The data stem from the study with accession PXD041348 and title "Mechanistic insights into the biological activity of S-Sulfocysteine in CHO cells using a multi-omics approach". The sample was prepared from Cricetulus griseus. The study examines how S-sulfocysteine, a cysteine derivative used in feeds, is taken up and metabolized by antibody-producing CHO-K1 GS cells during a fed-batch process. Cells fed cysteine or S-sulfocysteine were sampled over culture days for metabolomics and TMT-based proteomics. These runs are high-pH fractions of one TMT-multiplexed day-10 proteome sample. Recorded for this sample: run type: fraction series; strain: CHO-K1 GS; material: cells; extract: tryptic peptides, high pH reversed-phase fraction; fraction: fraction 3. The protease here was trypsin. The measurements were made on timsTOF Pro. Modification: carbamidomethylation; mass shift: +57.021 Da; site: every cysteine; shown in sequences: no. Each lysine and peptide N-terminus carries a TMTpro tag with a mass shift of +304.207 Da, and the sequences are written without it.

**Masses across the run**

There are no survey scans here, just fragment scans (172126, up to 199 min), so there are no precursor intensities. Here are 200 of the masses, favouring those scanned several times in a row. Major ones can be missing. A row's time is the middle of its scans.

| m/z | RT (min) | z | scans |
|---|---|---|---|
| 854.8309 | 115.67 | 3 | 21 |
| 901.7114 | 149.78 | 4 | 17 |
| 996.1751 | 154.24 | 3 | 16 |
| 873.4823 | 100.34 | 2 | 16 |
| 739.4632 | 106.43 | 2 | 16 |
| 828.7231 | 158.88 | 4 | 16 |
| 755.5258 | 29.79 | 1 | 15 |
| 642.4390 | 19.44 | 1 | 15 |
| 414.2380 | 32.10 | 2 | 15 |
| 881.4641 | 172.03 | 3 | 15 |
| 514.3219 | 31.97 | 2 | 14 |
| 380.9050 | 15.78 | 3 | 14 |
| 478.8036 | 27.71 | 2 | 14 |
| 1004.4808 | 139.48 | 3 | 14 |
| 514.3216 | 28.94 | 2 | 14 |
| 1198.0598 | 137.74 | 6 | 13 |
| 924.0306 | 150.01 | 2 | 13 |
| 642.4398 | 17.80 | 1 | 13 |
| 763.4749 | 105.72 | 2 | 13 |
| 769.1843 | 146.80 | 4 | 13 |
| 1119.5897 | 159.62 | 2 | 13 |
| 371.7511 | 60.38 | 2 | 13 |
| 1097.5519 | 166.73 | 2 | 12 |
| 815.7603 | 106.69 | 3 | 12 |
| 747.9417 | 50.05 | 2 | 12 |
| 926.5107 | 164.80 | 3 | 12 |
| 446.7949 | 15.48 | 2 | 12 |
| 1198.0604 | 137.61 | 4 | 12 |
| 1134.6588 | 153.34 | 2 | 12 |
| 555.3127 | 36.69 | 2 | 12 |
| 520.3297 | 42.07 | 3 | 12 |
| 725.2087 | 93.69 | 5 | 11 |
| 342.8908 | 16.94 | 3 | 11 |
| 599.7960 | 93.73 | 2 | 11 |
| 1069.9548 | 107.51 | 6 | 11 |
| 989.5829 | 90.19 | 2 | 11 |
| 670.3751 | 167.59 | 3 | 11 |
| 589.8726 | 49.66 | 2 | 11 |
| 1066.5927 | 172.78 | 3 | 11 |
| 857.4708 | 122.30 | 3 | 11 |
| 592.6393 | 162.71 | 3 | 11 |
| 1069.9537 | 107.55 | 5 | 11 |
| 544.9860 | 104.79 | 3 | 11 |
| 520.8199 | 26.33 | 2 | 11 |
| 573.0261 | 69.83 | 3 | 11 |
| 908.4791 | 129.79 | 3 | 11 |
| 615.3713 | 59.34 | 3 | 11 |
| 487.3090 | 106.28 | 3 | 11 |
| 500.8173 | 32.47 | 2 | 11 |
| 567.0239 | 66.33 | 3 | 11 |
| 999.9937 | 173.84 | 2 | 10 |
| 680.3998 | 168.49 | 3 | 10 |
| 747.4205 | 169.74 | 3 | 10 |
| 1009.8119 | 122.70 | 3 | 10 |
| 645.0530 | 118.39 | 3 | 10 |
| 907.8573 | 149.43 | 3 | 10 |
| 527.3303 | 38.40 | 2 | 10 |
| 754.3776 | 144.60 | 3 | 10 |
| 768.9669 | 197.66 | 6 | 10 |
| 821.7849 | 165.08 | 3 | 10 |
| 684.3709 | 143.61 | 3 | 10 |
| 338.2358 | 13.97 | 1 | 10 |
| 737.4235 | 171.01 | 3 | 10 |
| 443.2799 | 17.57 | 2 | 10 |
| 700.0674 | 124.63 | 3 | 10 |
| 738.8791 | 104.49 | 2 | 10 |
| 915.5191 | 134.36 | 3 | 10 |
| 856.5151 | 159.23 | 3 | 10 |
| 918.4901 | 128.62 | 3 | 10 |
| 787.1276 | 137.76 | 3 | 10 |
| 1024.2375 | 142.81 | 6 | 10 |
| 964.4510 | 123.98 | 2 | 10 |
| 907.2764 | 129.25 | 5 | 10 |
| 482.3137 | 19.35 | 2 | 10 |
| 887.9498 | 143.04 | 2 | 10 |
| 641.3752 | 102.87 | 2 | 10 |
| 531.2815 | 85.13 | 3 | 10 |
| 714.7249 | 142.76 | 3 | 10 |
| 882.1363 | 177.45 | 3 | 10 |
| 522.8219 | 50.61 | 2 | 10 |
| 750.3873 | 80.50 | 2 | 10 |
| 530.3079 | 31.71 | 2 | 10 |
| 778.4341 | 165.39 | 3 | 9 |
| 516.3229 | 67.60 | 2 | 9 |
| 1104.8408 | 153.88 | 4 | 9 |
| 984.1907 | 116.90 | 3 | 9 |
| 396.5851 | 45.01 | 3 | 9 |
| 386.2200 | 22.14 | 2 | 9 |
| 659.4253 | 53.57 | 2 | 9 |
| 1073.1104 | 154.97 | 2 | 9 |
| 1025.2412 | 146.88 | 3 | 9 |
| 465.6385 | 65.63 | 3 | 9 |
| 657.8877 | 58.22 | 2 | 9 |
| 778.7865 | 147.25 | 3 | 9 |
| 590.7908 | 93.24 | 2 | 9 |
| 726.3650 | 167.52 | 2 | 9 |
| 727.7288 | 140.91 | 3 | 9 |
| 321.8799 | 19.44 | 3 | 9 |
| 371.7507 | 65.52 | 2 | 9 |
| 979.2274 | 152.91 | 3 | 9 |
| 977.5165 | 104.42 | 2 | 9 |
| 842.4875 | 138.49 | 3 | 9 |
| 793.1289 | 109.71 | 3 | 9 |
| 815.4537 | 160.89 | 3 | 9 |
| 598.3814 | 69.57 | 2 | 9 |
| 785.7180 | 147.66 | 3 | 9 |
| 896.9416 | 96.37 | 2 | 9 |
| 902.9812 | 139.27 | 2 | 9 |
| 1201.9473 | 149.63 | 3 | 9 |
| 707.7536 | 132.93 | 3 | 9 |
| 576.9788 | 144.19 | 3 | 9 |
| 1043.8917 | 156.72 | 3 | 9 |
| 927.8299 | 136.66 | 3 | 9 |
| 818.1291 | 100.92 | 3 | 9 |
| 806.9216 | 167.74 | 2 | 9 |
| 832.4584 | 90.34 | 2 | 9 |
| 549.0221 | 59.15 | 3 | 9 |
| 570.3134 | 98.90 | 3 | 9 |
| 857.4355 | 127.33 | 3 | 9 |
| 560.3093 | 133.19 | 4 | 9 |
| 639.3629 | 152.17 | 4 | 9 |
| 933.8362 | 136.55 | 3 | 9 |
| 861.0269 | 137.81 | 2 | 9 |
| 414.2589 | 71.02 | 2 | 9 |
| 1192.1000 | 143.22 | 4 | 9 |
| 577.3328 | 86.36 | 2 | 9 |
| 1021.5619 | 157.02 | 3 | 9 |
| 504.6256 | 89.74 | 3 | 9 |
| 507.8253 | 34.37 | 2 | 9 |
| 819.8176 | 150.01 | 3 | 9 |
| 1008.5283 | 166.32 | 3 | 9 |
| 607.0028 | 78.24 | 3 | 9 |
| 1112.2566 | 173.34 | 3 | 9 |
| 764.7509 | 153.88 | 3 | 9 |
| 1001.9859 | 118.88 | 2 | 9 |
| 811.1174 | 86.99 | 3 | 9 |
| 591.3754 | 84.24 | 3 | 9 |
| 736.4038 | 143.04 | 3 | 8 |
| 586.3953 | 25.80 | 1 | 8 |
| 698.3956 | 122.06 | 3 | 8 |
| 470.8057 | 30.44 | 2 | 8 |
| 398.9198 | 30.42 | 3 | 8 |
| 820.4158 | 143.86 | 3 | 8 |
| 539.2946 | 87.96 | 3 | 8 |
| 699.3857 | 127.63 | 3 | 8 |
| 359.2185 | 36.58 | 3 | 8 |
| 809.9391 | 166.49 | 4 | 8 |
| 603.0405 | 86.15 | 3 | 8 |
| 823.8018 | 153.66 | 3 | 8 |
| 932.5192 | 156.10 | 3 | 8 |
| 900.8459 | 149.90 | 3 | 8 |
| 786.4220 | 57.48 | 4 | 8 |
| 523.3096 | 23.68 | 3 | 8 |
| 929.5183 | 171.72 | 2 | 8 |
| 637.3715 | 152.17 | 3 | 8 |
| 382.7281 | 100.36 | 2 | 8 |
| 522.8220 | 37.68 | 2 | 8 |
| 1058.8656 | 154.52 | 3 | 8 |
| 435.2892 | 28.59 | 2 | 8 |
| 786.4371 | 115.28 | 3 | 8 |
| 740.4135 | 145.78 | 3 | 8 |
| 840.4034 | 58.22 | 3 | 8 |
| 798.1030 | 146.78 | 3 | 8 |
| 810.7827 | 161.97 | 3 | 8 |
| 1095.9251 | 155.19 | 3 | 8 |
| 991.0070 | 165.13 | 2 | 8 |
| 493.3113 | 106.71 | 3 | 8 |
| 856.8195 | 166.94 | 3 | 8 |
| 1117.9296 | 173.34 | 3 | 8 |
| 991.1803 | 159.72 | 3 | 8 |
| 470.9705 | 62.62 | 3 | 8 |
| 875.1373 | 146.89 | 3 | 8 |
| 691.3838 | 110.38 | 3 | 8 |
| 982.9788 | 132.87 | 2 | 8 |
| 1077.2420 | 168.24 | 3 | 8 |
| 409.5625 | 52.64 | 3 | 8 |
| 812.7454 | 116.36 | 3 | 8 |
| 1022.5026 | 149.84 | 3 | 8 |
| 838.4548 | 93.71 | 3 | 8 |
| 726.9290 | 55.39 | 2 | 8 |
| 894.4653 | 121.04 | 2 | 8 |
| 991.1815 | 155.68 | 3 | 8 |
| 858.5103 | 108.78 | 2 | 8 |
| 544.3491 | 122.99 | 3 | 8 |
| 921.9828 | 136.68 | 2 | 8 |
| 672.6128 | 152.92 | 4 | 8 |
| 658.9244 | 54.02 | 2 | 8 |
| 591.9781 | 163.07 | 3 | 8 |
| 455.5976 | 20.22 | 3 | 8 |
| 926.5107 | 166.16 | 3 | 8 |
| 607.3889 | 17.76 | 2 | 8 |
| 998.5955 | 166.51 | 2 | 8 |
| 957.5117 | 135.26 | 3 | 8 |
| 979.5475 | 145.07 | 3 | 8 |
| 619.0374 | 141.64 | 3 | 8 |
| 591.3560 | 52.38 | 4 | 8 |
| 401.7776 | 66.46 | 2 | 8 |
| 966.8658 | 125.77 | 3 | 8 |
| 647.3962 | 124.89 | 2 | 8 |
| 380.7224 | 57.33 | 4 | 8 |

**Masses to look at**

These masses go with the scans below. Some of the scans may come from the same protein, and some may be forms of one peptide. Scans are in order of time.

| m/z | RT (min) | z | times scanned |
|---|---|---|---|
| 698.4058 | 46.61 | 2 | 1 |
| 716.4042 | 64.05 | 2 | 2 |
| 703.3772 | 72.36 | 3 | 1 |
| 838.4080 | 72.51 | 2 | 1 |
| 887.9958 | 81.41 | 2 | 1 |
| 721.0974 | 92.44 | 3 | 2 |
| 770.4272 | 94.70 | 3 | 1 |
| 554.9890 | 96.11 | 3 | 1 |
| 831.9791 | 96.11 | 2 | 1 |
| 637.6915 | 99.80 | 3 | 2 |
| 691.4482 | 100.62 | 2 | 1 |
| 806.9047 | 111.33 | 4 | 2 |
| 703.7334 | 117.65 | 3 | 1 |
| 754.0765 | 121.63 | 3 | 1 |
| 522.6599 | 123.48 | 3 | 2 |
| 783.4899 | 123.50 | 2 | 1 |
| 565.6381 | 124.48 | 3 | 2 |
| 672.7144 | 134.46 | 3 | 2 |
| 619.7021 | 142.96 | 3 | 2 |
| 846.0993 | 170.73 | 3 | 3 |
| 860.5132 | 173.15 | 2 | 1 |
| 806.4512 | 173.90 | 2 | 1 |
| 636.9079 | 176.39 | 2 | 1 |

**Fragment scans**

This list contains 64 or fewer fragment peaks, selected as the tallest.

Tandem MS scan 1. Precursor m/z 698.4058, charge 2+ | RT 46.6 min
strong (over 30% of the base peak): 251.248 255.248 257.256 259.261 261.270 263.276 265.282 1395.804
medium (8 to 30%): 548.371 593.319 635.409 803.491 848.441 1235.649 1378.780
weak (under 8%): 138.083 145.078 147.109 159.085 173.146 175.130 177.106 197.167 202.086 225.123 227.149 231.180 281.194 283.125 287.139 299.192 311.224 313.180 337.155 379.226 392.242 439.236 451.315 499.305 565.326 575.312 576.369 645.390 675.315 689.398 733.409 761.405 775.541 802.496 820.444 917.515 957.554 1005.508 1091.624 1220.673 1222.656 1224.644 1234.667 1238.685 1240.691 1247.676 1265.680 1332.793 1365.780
Ions assigned: 1395.804 is prec | 548.371 is y2 | 848.441 is b7 | 803.491 is y5 | 593.319 is b4 | 565.326 is a4 | 451.315 is y1 | 689.398 is prec-H2O++ | 575.312 is b4-H2O | 820.444 is a7
Proposed sequence: GSSGPTGPK (confidence 25%)

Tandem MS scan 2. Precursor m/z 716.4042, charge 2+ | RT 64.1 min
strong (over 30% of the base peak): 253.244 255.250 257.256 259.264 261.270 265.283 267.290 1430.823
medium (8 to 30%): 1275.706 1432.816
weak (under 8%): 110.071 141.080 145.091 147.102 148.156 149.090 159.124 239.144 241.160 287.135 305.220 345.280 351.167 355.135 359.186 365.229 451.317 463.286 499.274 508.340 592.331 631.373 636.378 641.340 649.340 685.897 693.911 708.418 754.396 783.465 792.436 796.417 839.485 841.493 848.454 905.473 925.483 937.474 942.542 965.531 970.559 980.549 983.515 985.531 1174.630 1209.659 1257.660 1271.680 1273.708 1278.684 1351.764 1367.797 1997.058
Ions assigned: 796.417 is b5 | 649.340 is b4 | 508.340 is y2 | 783.465 is y4 | 451.317 is y1 | 592.331 is b3 | 463.286 is a2
Proposed sequence: GETGFQGK (confidence 90%)

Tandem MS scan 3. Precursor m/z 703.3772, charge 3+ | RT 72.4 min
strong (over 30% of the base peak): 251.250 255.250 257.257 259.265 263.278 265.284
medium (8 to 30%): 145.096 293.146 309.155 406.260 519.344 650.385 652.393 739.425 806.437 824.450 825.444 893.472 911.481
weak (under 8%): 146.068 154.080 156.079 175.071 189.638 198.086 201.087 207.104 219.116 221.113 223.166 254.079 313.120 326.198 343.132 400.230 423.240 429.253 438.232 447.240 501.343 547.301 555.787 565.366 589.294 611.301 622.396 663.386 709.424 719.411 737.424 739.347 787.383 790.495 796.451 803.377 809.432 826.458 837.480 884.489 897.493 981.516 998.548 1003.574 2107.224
Ions assigned: 519.344 is b2 | 739.425 is y4 | 650.385 is b3 | 911.481 is b6 | 652.393 is y3 | 806.437 is b5-H2O | 893.472 is b6-H2O | 406.260 is b1 | 824.450 is b5 | 737.424 is b4 | 565.366 is y2 | 897.493 is y6 | 998.548 is y7 | 622.396 is a3 | 719.411 is b4-H2O | 981.516 is y7-NH3 | 796.451 is a5 | 826.458 is y5 | 709.424 is a4 | 809.432 is y5-NH3
Proposed sequence: TLMSSSQATASSSNK (confidence 99%)

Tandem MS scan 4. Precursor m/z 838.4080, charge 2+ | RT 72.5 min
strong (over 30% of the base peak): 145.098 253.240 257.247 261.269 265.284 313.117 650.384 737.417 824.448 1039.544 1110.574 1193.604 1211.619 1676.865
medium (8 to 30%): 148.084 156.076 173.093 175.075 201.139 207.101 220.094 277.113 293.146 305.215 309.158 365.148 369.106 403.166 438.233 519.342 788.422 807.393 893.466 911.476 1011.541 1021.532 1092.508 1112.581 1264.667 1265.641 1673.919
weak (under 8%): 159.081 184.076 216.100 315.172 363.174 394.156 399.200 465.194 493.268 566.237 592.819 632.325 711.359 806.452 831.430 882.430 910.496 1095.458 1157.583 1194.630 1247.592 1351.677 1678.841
Against scan 3, the neutral mass is about 432.31 Da lighter. Shared peaks include that scan's b2, b3, b4, b5 and b6. Shifted by that mass: scan 3's y5 to 394.156 (y4 here), y6 to 465.194 (y5 here), y7 to 566.237 (y6 here).
Ions assigned: 1110.574 is b8 | 650.384 is b3 | 1039.544 is b7 | 1211.619 is b9 | 824.448 is b5 | 1193.604 is b9-H2O | 737.417 is b4 | 893.466 is b6-H2O | 911.476 is b6 | 1021.532 is b7-H2O | 1265.641 is b10-NH3 | 1264.667 is b10-H2O | 519.342 is b2 | 305.215 is cleaved tag | 220.094 is y2 | 1011.541 is a7 | 806.452 is b5-H2O | 394.156 is y4 | 566.237 is y6 | 1351.677 is b11-H2O | 465.194 is y5
Proposed sequence: TLMSSSQATASSSN (confidence 99%)

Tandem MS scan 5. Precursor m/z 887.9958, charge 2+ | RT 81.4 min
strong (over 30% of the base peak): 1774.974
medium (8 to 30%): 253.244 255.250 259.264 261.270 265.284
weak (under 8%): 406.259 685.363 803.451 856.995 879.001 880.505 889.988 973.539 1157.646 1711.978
Ions assigned: 1774.974 is prec | 879.001 is prec-H2O++ | 406.259 is b1 | 1157.646 is y8 | 685.363 is y10++ | 973.539 is b7
Proposed sequence: TPDGQGLSTYK (confidence 90%)

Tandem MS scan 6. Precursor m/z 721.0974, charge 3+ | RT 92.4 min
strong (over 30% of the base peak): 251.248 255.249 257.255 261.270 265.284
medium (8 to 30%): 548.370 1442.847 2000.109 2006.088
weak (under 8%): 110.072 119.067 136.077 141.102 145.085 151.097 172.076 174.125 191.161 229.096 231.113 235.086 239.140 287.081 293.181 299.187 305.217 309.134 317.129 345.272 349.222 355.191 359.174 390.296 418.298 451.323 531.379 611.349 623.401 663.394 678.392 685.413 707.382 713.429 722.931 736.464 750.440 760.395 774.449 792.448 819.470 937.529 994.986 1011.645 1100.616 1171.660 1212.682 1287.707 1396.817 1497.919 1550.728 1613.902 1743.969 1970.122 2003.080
Ions assigned: 548.370 is y2 | 1613.902 is b8 | 136.077 is Y immonium | 451.323 is y1 | 663.394 is y3 | 418.298 is b1 | 390.296 is a1 | 937.529 is b5 | 792.448 is y4 | 531.379 is b2 | 685.413 is b6++ | 1743.969 is y9
Proposed sequence: LINEYKEDPK (confidence 90%)

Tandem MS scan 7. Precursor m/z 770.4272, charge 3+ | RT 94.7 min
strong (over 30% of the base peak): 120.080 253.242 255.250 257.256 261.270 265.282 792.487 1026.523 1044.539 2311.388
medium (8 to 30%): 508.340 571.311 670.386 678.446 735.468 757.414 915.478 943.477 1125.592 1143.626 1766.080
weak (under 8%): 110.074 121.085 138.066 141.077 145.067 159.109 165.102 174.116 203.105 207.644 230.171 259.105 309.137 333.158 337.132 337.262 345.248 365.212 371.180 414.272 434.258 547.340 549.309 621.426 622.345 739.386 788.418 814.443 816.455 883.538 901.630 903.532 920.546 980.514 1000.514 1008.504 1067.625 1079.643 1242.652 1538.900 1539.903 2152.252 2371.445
Ions assigned: 1026.523 is b7-H2O | 1044.539 is b7 | 120.080 is F immonium | 792.487 is y6 | 943.477 is b6 | 1125.592 is b8-H2O | 508.340 is y2 | 571.311 is b2 | 757.414 is b4 | 670.386 is b3 | 735.468 is y5 | 915.478 is a6 | 678.446 is y4 | 1067.625 is y8 | 920.546 is y7 | 110.074 is H immonium | 621.426 is y3 | 121.085 is F immonium M+1 | 333.158 is int(FQG) | 903.532 is y7-NH3 | 814.443 is b5 | 414.272 is a1 | 1242.652 is b9
Proposed sequence: HEVSGETVVFQGGGLGK (confidence 98%)

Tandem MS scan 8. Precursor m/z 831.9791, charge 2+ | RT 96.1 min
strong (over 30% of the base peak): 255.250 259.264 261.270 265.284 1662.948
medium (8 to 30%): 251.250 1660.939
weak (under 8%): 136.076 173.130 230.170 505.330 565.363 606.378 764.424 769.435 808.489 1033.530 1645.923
Ions assigned: 1662.948 is prec | 136.076 is Y immonium | 565.363 is y2 | 769.435 is b4 | 505.330 is b2 | 606.378 is b3
Proposed sequence: SITYSLENK (confidence 90%)

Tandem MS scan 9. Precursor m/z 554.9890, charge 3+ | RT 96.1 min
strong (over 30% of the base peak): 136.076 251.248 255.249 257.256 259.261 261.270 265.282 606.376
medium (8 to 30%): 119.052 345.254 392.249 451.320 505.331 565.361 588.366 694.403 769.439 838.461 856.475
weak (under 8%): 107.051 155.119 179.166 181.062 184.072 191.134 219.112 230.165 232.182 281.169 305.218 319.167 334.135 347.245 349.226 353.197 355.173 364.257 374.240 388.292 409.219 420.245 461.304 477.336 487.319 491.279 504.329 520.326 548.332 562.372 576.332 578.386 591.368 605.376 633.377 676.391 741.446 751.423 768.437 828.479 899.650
The same neutral mass as scan 8, at another charge and at about the same time. Recurring here: that scan's b2, b3, b4 and y2.
Ions assigned: 136.076 is Y immonium | 606.376 is b3 | 505.331 is b2 | 392.249 is b1 | 588.366 is b3-H2O | 769.439 is b4 | 838.461 is b5-H2O | 565.361 is y2 | 694.403 is y3 | 451.320 is y1 | 856.475 is b5 | 741.446 is a4 | 477.336 is a2 | 751.423 is b4-H2O | 828.479 is a5 | 487.319 is b2-H2O | 676.391 is y3-H2O | 578.386 is a3 | 548.332 is y2-NH3 | 353.197 is y6+++
Proposed sequence: SITYSLENK (confidence 99%)

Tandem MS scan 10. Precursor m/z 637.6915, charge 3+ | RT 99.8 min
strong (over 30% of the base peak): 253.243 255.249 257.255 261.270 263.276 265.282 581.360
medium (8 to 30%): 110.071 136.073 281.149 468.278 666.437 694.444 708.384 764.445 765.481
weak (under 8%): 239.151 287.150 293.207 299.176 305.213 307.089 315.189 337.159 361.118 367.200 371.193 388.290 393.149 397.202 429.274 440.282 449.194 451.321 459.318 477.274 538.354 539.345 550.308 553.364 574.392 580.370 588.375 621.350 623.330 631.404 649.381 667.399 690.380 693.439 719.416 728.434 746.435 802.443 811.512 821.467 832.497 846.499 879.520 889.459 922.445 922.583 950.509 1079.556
Ions assigned: 110.071 is H immonium | 708.384 is b5 | 451.321 is y1 | 588.375 is y2 | 305.213 is cleaved tag | 621.350 is b4 | 821.467 is b6 | 690.380 is b5-H2O | 550.308 is b3 | 950.509 is b7 | 832.497 is y4 | 1079.556 is b8 | 719.416 is y3
Proposed sequence: TSGASLEEIMHK (confidence 90%)

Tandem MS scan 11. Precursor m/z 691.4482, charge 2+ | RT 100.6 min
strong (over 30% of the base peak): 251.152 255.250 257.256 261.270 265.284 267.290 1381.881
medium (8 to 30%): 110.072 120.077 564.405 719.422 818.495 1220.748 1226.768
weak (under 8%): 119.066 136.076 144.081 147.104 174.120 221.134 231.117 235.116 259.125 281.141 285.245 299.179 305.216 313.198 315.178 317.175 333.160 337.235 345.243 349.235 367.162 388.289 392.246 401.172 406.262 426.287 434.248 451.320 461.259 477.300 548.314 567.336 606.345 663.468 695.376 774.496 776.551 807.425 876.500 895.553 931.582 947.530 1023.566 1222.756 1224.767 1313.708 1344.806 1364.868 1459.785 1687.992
Ions assigned: 719.422 is b4 | 818.495 is b5 | 564.405 is y2 | 606.345 is b3 | 451.320 is y1 | 663.468 is y3 | 931.582 is b6 | 776.551 is y4 | 406.262 is b1 | 305.216 is cleaved tag | 477.300 is b2
Proposed sequence: TAELVLK (confidence 90%)

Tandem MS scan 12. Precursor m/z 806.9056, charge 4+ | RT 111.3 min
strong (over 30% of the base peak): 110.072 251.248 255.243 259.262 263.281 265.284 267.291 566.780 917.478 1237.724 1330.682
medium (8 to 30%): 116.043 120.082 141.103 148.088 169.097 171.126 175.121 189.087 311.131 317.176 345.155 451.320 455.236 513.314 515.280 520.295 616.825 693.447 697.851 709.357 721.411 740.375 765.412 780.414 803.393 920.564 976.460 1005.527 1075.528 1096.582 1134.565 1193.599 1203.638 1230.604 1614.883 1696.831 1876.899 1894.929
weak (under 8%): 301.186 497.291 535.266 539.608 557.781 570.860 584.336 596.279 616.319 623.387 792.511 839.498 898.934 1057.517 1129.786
Ions assigned: 1330.682 is b10 | 110.072 is H immonium | 566.780 is b8++ | 917.478 is b5 | 780.414 is b4 | 1696.831 is y16 | 709.357 is b3 | 1894.929 is y18 | 513.314 is y5 | 175.121 is y1 | 1075.528 is b7 | 697.851 is y13++ | 721.411 is y7 | 1876.899 is y18-H2O | 616.319 is b9++ | 557.781 is b8-H2O++ | 596.279 is b2 | 1057.517 is b7-H2O
Proposed sequence: MCLAHSAGVVPTSQSLADMQDHAPAIGR (confidence 90%)

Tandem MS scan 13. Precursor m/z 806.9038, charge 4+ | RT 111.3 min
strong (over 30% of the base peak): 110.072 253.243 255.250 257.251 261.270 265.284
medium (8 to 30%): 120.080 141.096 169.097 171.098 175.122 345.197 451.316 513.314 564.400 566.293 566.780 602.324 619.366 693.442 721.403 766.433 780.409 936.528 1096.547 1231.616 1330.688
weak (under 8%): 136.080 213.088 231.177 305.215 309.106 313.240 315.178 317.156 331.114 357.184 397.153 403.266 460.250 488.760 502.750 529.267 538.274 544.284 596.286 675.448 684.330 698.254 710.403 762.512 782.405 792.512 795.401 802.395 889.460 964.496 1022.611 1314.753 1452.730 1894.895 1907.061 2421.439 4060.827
The same precursor as scan 12 and at about the same time. The peaks in common include scan 12's b2, b4, b8++, b10, y1, y5, y7 and y18.
Ions assigned: 110.072 is H immonium | 566.780 is b8++ | 1330.688 is b10 | 780.409 is b4 | 513.314 is y5 | 1231.616 is b9 | 175.122 is y1 | 721.403 is y7 | 1894.895 is y18 | 596.286 is b2 | 502.750 is b6++ | 529.267 is b7-H2O++ | 538.274 is b7++ | 964.496 is y9 | 802.395 is prec-H2O++++ | 305.215 is cleaved tag
Proposed sequence: MCLAHSAGVVPTSQSLADMQDHAPAIGR (confidence 90%)

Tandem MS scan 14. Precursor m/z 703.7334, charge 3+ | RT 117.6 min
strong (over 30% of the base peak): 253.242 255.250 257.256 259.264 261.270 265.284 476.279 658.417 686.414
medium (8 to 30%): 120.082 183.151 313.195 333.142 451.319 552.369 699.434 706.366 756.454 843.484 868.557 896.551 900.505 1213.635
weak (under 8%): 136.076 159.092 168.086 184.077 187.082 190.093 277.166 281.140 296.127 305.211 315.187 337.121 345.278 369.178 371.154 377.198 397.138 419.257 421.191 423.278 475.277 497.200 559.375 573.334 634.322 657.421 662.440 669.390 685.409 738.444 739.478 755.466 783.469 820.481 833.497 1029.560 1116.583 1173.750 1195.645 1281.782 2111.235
Ions assigned: 686.414 is b4 | 658.417 is a4 | 476.279 is b2 | 896.551 is b6 | 552.369 is y2 | 1213.635 is y9 | 120.082 is F immonium | 756.454 is y4 | 699.434 is y3 | 451.319 is y1 | 868.557 is a6 | 900.505 is y6 | 843.484 is y5 | 783.469 is b5 | 573.334 is b3 | 419.257 is b1 | 669.390 is b4-NH3 | 1116.583 is y8 | 371.154 is int(PSEG) | 1029.560 is y7 | 305.211 is cleaved tag | 738.444 is y4-H2O
Proposed sequence: NGPLPIPSEGSGFTK (confidence 99%)

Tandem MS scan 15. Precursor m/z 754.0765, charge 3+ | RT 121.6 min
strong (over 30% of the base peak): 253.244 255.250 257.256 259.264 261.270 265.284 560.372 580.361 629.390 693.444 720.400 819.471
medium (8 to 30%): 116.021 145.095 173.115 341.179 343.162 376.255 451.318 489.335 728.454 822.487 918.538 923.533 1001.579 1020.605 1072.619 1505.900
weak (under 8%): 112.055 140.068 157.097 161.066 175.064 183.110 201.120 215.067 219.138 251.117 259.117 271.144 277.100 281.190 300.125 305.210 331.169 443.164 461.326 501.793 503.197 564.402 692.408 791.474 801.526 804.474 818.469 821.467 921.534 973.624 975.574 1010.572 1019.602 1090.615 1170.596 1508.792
Ions assigned: 720.400 is b4 | 819.471 is b5 | 580.361 is y2 | 560.372 is b3 | 693.444 is y3 | 451.318 is y1 | 918.538 is b6 | 822.487 is y4 | 489.335 is b2 | 376.255 is b1 | 1001.579 is b7-H2O | 1072.619 is b8-H2O | 923.533 is y5 | 791.474 is a5 | 692.408 is a4 | 1010.572 is y6 | 804.474 is y4-H2O | 1170.596 is y7 | 1090.615 is b8
Proposed sequence: AIACVVTACSTELEK (confidence 99%)

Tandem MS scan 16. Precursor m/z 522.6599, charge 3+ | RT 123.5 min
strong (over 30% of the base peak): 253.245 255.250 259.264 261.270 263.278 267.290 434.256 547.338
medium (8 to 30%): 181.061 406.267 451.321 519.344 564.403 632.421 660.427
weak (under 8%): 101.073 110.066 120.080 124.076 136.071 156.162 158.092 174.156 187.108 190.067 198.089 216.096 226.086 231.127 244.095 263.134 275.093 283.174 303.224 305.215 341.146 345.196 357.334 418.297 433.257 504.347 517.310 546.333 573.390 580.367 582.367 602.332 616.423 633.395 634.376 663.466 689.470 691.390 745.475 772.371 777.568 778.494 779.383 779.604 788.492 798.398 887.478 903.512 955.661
Ions assigned: 547.338 is b2 | 434.256 is b1 | 451.321 is y1 | 564.403 is y2 | 660.427 is b3 | 519.344 is a2 | 406.267 is a1 | 632.421 is a3 | 305.215 is cleaved tag | 903.512 is b5 | 663.466 is y3 | 778.494 is y4 | 788.492 is b4
Proposed sequence: EILQDVIK (confidence 90%); else ELIQDVLK (confidence 10%)
The I/L forms fit the peaks equally well.

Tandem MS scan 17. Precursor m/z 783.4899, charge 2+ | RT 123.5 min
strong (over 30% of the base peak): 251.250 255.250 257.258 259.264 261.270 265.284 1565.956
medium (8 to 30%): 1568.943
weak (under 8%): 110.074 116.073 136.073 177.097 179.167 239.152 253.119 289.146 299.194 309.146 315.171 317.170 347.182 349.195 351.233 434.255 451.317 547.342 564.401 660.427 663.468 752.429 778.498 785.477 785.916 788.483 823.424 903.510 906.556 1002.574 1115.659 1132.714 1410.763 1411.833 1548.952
The same neutral mass as scan 16, in a different charge state and at about the same time. Recurring here: that scan's b2, b3, b4, b5, y1, y2, y3 and y4.
Ions assigned: 903.510 is b5 | 451.317 is y1 | 663.468 is y3 | 1002.574 is b6 | 788.483 is b4 | 660.427 is b3 | 564.401 is y2 | 547.342 is b2 | 434.255 is b1 | 1115.659 is b7 | 1132.714 is y7 | 778.498 is y4 | 906.556 is y5
Proposed sequence: EILQDVIK (confidence 80%); else ELIQDVLK (confidence 10%)
The I/L forms fit the peaks equally well.

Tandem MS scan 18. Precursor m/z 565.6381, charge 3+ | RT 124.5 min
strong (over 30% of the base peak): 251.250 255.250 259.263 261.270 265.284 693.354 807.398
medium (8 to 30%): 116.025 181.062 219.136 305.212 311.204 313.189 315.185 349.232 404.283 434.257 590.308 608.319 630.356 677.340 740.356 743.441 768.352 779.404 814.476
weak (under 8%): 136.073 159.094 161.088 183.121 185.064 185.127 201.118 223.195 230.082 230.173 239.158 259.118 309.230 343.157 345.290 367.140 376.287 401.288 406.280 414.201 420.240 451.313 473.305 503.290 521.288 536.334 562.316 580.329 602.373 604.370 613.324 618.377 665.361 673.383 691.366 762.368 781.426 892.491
Ions assigned: 814.476 is y7 | 743.441 is y6 | 740.356 is a4 | 768.352 is b4 | 590.308 is b3-H2O | 608.319 is b3 | 630.356 is y5 | 434.257 is b1 | 305.212 is cleaved tag | 521.288 is b2 | 401.288 is y3 | 580.329 is a3 | 613.324 is y5-NH3
Proposed sequence: ESSCLALNDLLR (confidence 90%)

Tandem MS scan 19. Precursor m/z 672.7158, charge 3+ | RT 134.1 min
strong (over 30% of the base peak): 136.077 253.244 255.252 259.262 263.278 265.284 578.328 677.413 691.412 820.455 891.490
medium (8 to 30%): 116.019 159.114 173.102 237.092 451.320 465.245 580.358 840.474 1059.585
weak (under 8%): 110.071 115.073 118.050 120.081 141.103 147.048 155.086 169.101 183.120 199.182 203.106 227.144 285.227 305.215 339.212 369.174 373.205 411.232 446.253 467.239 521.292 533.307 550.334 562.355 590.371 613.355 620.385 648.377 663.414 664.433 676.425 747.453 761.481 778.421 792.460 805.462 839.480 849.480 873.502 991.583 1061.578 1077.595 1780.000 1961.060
Ions assigned: 820.455 is b4 | 677.413 is y3 | 578.328 is b2 | 136.077 is Y immonium | 691.412 is b3 | 891.490 is b5 | 465.245 is b1 | 580.358 is y2 | 840.474 is y4 | 451.320 is y1 | 1059.585 is b7-H2O | 663.414 is a3 | 562.355 is y2-H2O | 792.460 is a4 | 339.212 is y3++ | 550.334 is a2 | 305.215 is cleaved tag | 1077.595 is b7
Proposed sequence: CLLEAVSVYPEK (confidence 99%)

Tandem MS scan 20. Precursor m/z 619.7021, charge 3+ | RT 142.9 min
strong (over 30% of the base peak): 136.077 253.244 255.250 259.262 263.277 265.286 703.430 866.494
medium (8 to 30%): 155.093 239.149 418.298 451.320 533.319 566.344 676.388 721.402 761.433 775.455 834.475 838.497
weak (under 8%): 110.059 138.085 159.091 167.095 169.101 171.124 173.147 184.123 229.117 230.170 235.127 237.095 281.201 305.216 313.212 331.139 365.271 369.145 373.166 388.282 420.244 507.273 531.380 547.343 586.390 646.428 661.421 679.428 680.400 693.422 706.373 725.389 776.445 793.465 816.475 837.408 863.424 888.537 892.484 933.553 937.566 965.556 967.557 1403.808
Ions assigned: 136.077 is Y immonium | 703.430 is b4 | 866.494 is b5 | 451.320 is y1 | 418.298 is b1 | 775.455 is y4-H2O | 566.344 is y2 | 838.497 is a5 | 531.380 is b2 | 965.556 is b6 | 937.566 is a6 | 679.428 is y3 | 661.421 is y3-H2O | 793.465 is y4 | 776.445 is y4-NH3
Proposed sequence: LLGDYVVNLDK (confidence 99%)

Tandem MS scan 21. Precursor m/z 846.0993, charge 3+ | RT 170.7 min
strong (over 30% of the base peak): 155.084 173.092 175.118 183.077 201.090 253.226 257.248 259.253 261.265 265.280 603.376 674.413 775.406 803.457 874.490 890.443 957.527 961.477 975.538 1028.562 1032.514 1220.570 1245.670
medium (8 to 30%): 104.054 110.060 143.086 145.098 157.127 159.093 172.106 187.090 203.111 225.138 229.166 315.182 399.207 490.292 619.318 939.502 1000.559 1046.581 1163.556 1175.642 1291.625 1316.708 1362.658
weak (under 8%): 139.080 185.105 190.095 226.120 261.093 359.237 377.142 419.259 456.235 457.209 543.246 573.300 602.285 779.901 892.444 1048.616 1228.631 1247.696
Ions assigned: 803.457 is b5 | 674.413 is b4 | 874.490 is b6 | 957.527 is b7-H2O | 603.376 is b3 | 961.477 is y9 | 775.406 is y7 | 1028.562 is b8-H2O | 975.538 is b7 | 1220.570 is y12 | 1245.670 is b10 | 175.118 is y1 | 173.092 is int(AT) | 890.443 is y8 | 1032.514 is y10 | 490.292 is b2 | 1046.581 is b8 | 145.098 is int(AT-CO) | 1291.625 is y13 | 1362.658 is y14 | 104.054 is M immonium | 1316.708 is b11 | 619.318 is y5 | 1163.556 is y11 | 602.285 is y5-NH3 | 359.237 is y3 | 1228.631 is b10-NH3 | 419.259 is b1
Proposed sequence: NALAEATAQAAGMAADGVMELAR (confidence 99%)

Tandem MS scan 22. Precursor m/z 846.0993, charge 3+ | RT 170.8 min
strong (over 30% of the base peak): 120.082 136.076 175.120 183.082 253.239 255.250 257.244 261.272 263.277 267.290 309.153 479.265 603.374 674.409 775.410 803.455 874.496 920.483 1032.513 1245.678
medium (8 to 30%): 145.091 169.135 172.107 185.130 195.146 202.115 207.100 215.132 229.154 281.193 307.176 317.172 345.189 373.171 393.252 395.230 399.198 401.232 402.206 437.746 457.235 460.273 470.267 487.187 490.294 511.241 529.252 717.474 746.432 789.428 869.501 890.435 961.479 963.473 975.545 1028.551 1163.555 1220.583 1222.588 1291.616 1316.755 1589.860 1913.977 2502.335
The same precursor as scan 21 and at about the same time. Shared peaks include scan 21's y1, y7, y8, y9, y10, y11, y12 and y13.
Ions assigned: 674.409 is b4 | 803.455 is b5 | 874.496 is b6 | 1245.678 is b10 | 775.410 is y7 | 1032.513 is y10 | 603.374 is b3 | 175.120 is y1 | 975.545 is b7 | 1220.583 is y12 | 373.171 is int(AEAT) | 490.294 is b2 | 961.479 is y9 | 890.435 is y8 | 1291.616 is y13 | 470.267 is y4-H2O | 1163.555 is y11
Proposed sequence: NALAEATAQAAGMAADGVMELAR (confidence 99%)

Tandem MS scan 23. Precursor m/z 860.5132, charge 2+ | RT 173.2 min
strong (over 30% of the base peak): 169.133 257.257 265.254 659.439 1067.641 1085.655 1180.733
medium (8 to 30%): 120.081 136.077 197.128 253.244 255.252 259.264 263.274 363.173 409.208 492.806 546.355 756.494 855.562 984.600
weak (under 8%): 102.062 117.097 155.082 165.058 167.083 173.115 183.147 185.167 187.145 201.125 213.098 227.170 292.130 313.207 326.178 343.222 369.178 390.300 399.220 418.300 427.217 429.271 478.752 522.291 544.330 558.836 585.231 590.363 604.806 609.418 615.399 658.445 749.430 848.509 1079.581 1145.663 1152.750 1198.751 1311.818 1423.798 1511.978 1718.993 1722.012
Ions assigned: 659.439 is b3 | 1067.641 is b7-H2O | 1085.655 is b7 | 1180.733 is b8-H2O | 169.133 is int(PV-CO) | 855.562 is b5 | 136.077 is Y immonium | 409.208 is y3 | 546.355 is b2 | 984.600 is b6 | 197.128 is int(PV) | 756.494 is b4 | 1198.751 is b8 | 427.217 is int(PVET) | 292.130 is y2-H2O | 418.300 is b1 | 522.291 is y4 | 390.300 is a1 | 1311.818 is b9
Proposed sequence: IQLPVETLLVQY (confidence 99%)

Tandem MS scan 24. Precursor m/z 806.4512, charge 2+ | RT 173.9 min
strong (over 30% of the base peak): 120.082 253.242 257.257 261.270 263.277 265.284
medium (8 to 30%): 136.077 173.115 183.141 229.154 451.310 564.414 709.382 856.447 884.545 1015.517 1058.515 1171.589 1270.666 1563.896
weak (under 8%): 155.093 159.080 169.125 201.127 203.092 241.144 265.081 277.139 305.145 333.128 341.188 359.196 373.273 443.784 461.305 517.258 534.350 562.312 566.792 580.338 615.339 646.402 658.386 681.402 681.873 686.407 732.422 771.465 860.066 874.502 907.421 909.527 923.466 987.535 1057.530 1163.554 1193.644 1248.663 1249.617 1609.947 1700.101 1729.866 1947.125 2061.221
Ions assigned: 120.082 is F immonium | 1058.515 is b6 | 229.154 is y2 | 709.382 is b3 | 856.447 is b4 | 1171.589 is b7 | 1270.666 is b8 | 580.338 is b2
Proposed sequence: FQEFSDIVIPL (confidence 99%)

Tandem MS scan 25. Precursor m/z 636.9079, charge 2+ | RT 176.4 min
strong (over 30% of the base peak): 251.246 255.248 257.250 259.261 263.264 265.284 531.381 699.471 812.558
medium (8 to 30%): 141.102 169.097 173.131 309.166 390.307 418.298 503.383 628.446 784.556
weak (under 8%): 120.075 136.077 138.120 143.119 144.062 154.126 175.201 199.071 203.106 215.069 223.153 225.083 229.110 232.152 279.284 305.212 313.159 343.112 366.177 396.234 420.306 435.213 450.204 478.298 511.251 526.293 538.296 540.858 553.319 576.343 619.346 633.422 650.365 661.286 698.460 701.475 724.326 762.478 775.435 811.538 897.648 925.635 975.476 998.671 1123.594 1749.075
Ions assigned: 699.471 is b4 | 531.381 is b2 | 812.558 is b5 | 418.298 is b1 | 784.556 is a5 | 390.307 is a1 | 503.383 is a2 | 305.212 is cleaved tag | 925.635 is b6 | 897.648 is a6
Proposed sequence: LIPALLESL (confidence 95%)

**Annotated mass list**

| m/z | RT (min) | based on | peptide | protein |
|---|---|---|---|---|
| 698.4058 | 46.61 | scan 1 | GSSGPTGPK (only a guess) | Collagen alpha-1(V) chain isoform X2 (A0A8C2LPA4), if the peptide is right |
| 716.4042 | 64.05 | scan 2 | GETGFQGK | Collagen alpha-1(V) chain isoform X2 (A0A8C2LPA4) |
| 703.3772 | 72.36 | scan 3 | TLMSSSQATASSSNK | Ecpas |
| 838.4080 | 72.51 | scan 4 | TLMSSSQATASSSN | Ecpas |
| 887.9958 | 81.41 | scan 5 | TPDGQGLSTYK | Ecpas |
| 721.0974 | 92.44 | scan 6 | LINEYKEDPK | Ecpas |
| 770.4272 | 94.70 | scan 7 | HEVSGETVVFQGGGLGK | Ecpas |
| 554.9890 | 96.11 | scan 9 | SITYSLENK | Ecpas |
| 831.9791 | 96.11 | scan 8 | SITYSLENK | Ecpas |
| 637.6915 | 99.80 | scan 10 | TSGASLEEIMHK | Vps13a |
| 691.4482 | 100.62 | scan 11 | TAELVLK | Ecpas |
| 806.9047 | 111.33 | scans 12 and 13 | MCLAHSAGVVPTSQSLADMQDHAPAIGR | Ecpas |
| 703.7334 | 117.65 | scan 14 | NGPLPIPSEGSGFTK | Ecpas |
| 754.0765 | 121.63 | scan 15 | AIACVVTACSTELEK | Ecpas |
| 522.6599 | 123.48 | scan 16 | EILQDVIK | Ecpas |
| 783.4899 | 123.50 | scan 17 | EILQDVIK (I or L uncertain) | Ecpas |
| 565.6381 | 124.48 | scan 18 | ESSCLALNDLLR | Ecpas |
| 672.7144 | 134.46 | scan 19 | CLLEAVSVYPEK | Ecpas |
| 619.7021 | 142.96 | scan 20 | LLGDYVVNLDK | Vps13a |
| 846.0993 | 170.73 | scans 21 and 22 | NALAEATAQAAGMAADGVMELAR | Vps13a |
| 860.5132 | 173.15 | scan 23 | IQLPVETLLVQY | Ecpas |
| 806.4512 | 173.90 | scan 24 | FQEFSDIVIPL | Ecpas |
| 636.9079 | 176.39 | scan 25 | LIPALLESL | Ecpas |

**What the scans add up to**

- Scans 3, 4, 5, 6, 7, 8, 9, 11, 12, 13, 14, 15, 16, 17, 18, 19, 23, 24 and 25: 16 peptides of Proteasome adapter and scaffold protein ECM29 (Ecpas, A0A9J7JAL6). These scans cover residues 75-86, 405-414, 601-628, 632-646, 675-686, 823-837, 1040-1067, 1162-1169, 1180-1191, 1223-1229, 1296-1304, 1591-1605, 1651-1661 and 1770-1778 of its 1845 residues.
- Scans 10, 20, 21 and 22: 3 peptides of Vacuolar protein sorting-associated protein 13A isoform X4 (Vps13a, A0A9J7FLN3). These scans cover residues 14-24, 691-702 and 1174-1196 of its 3166 residues.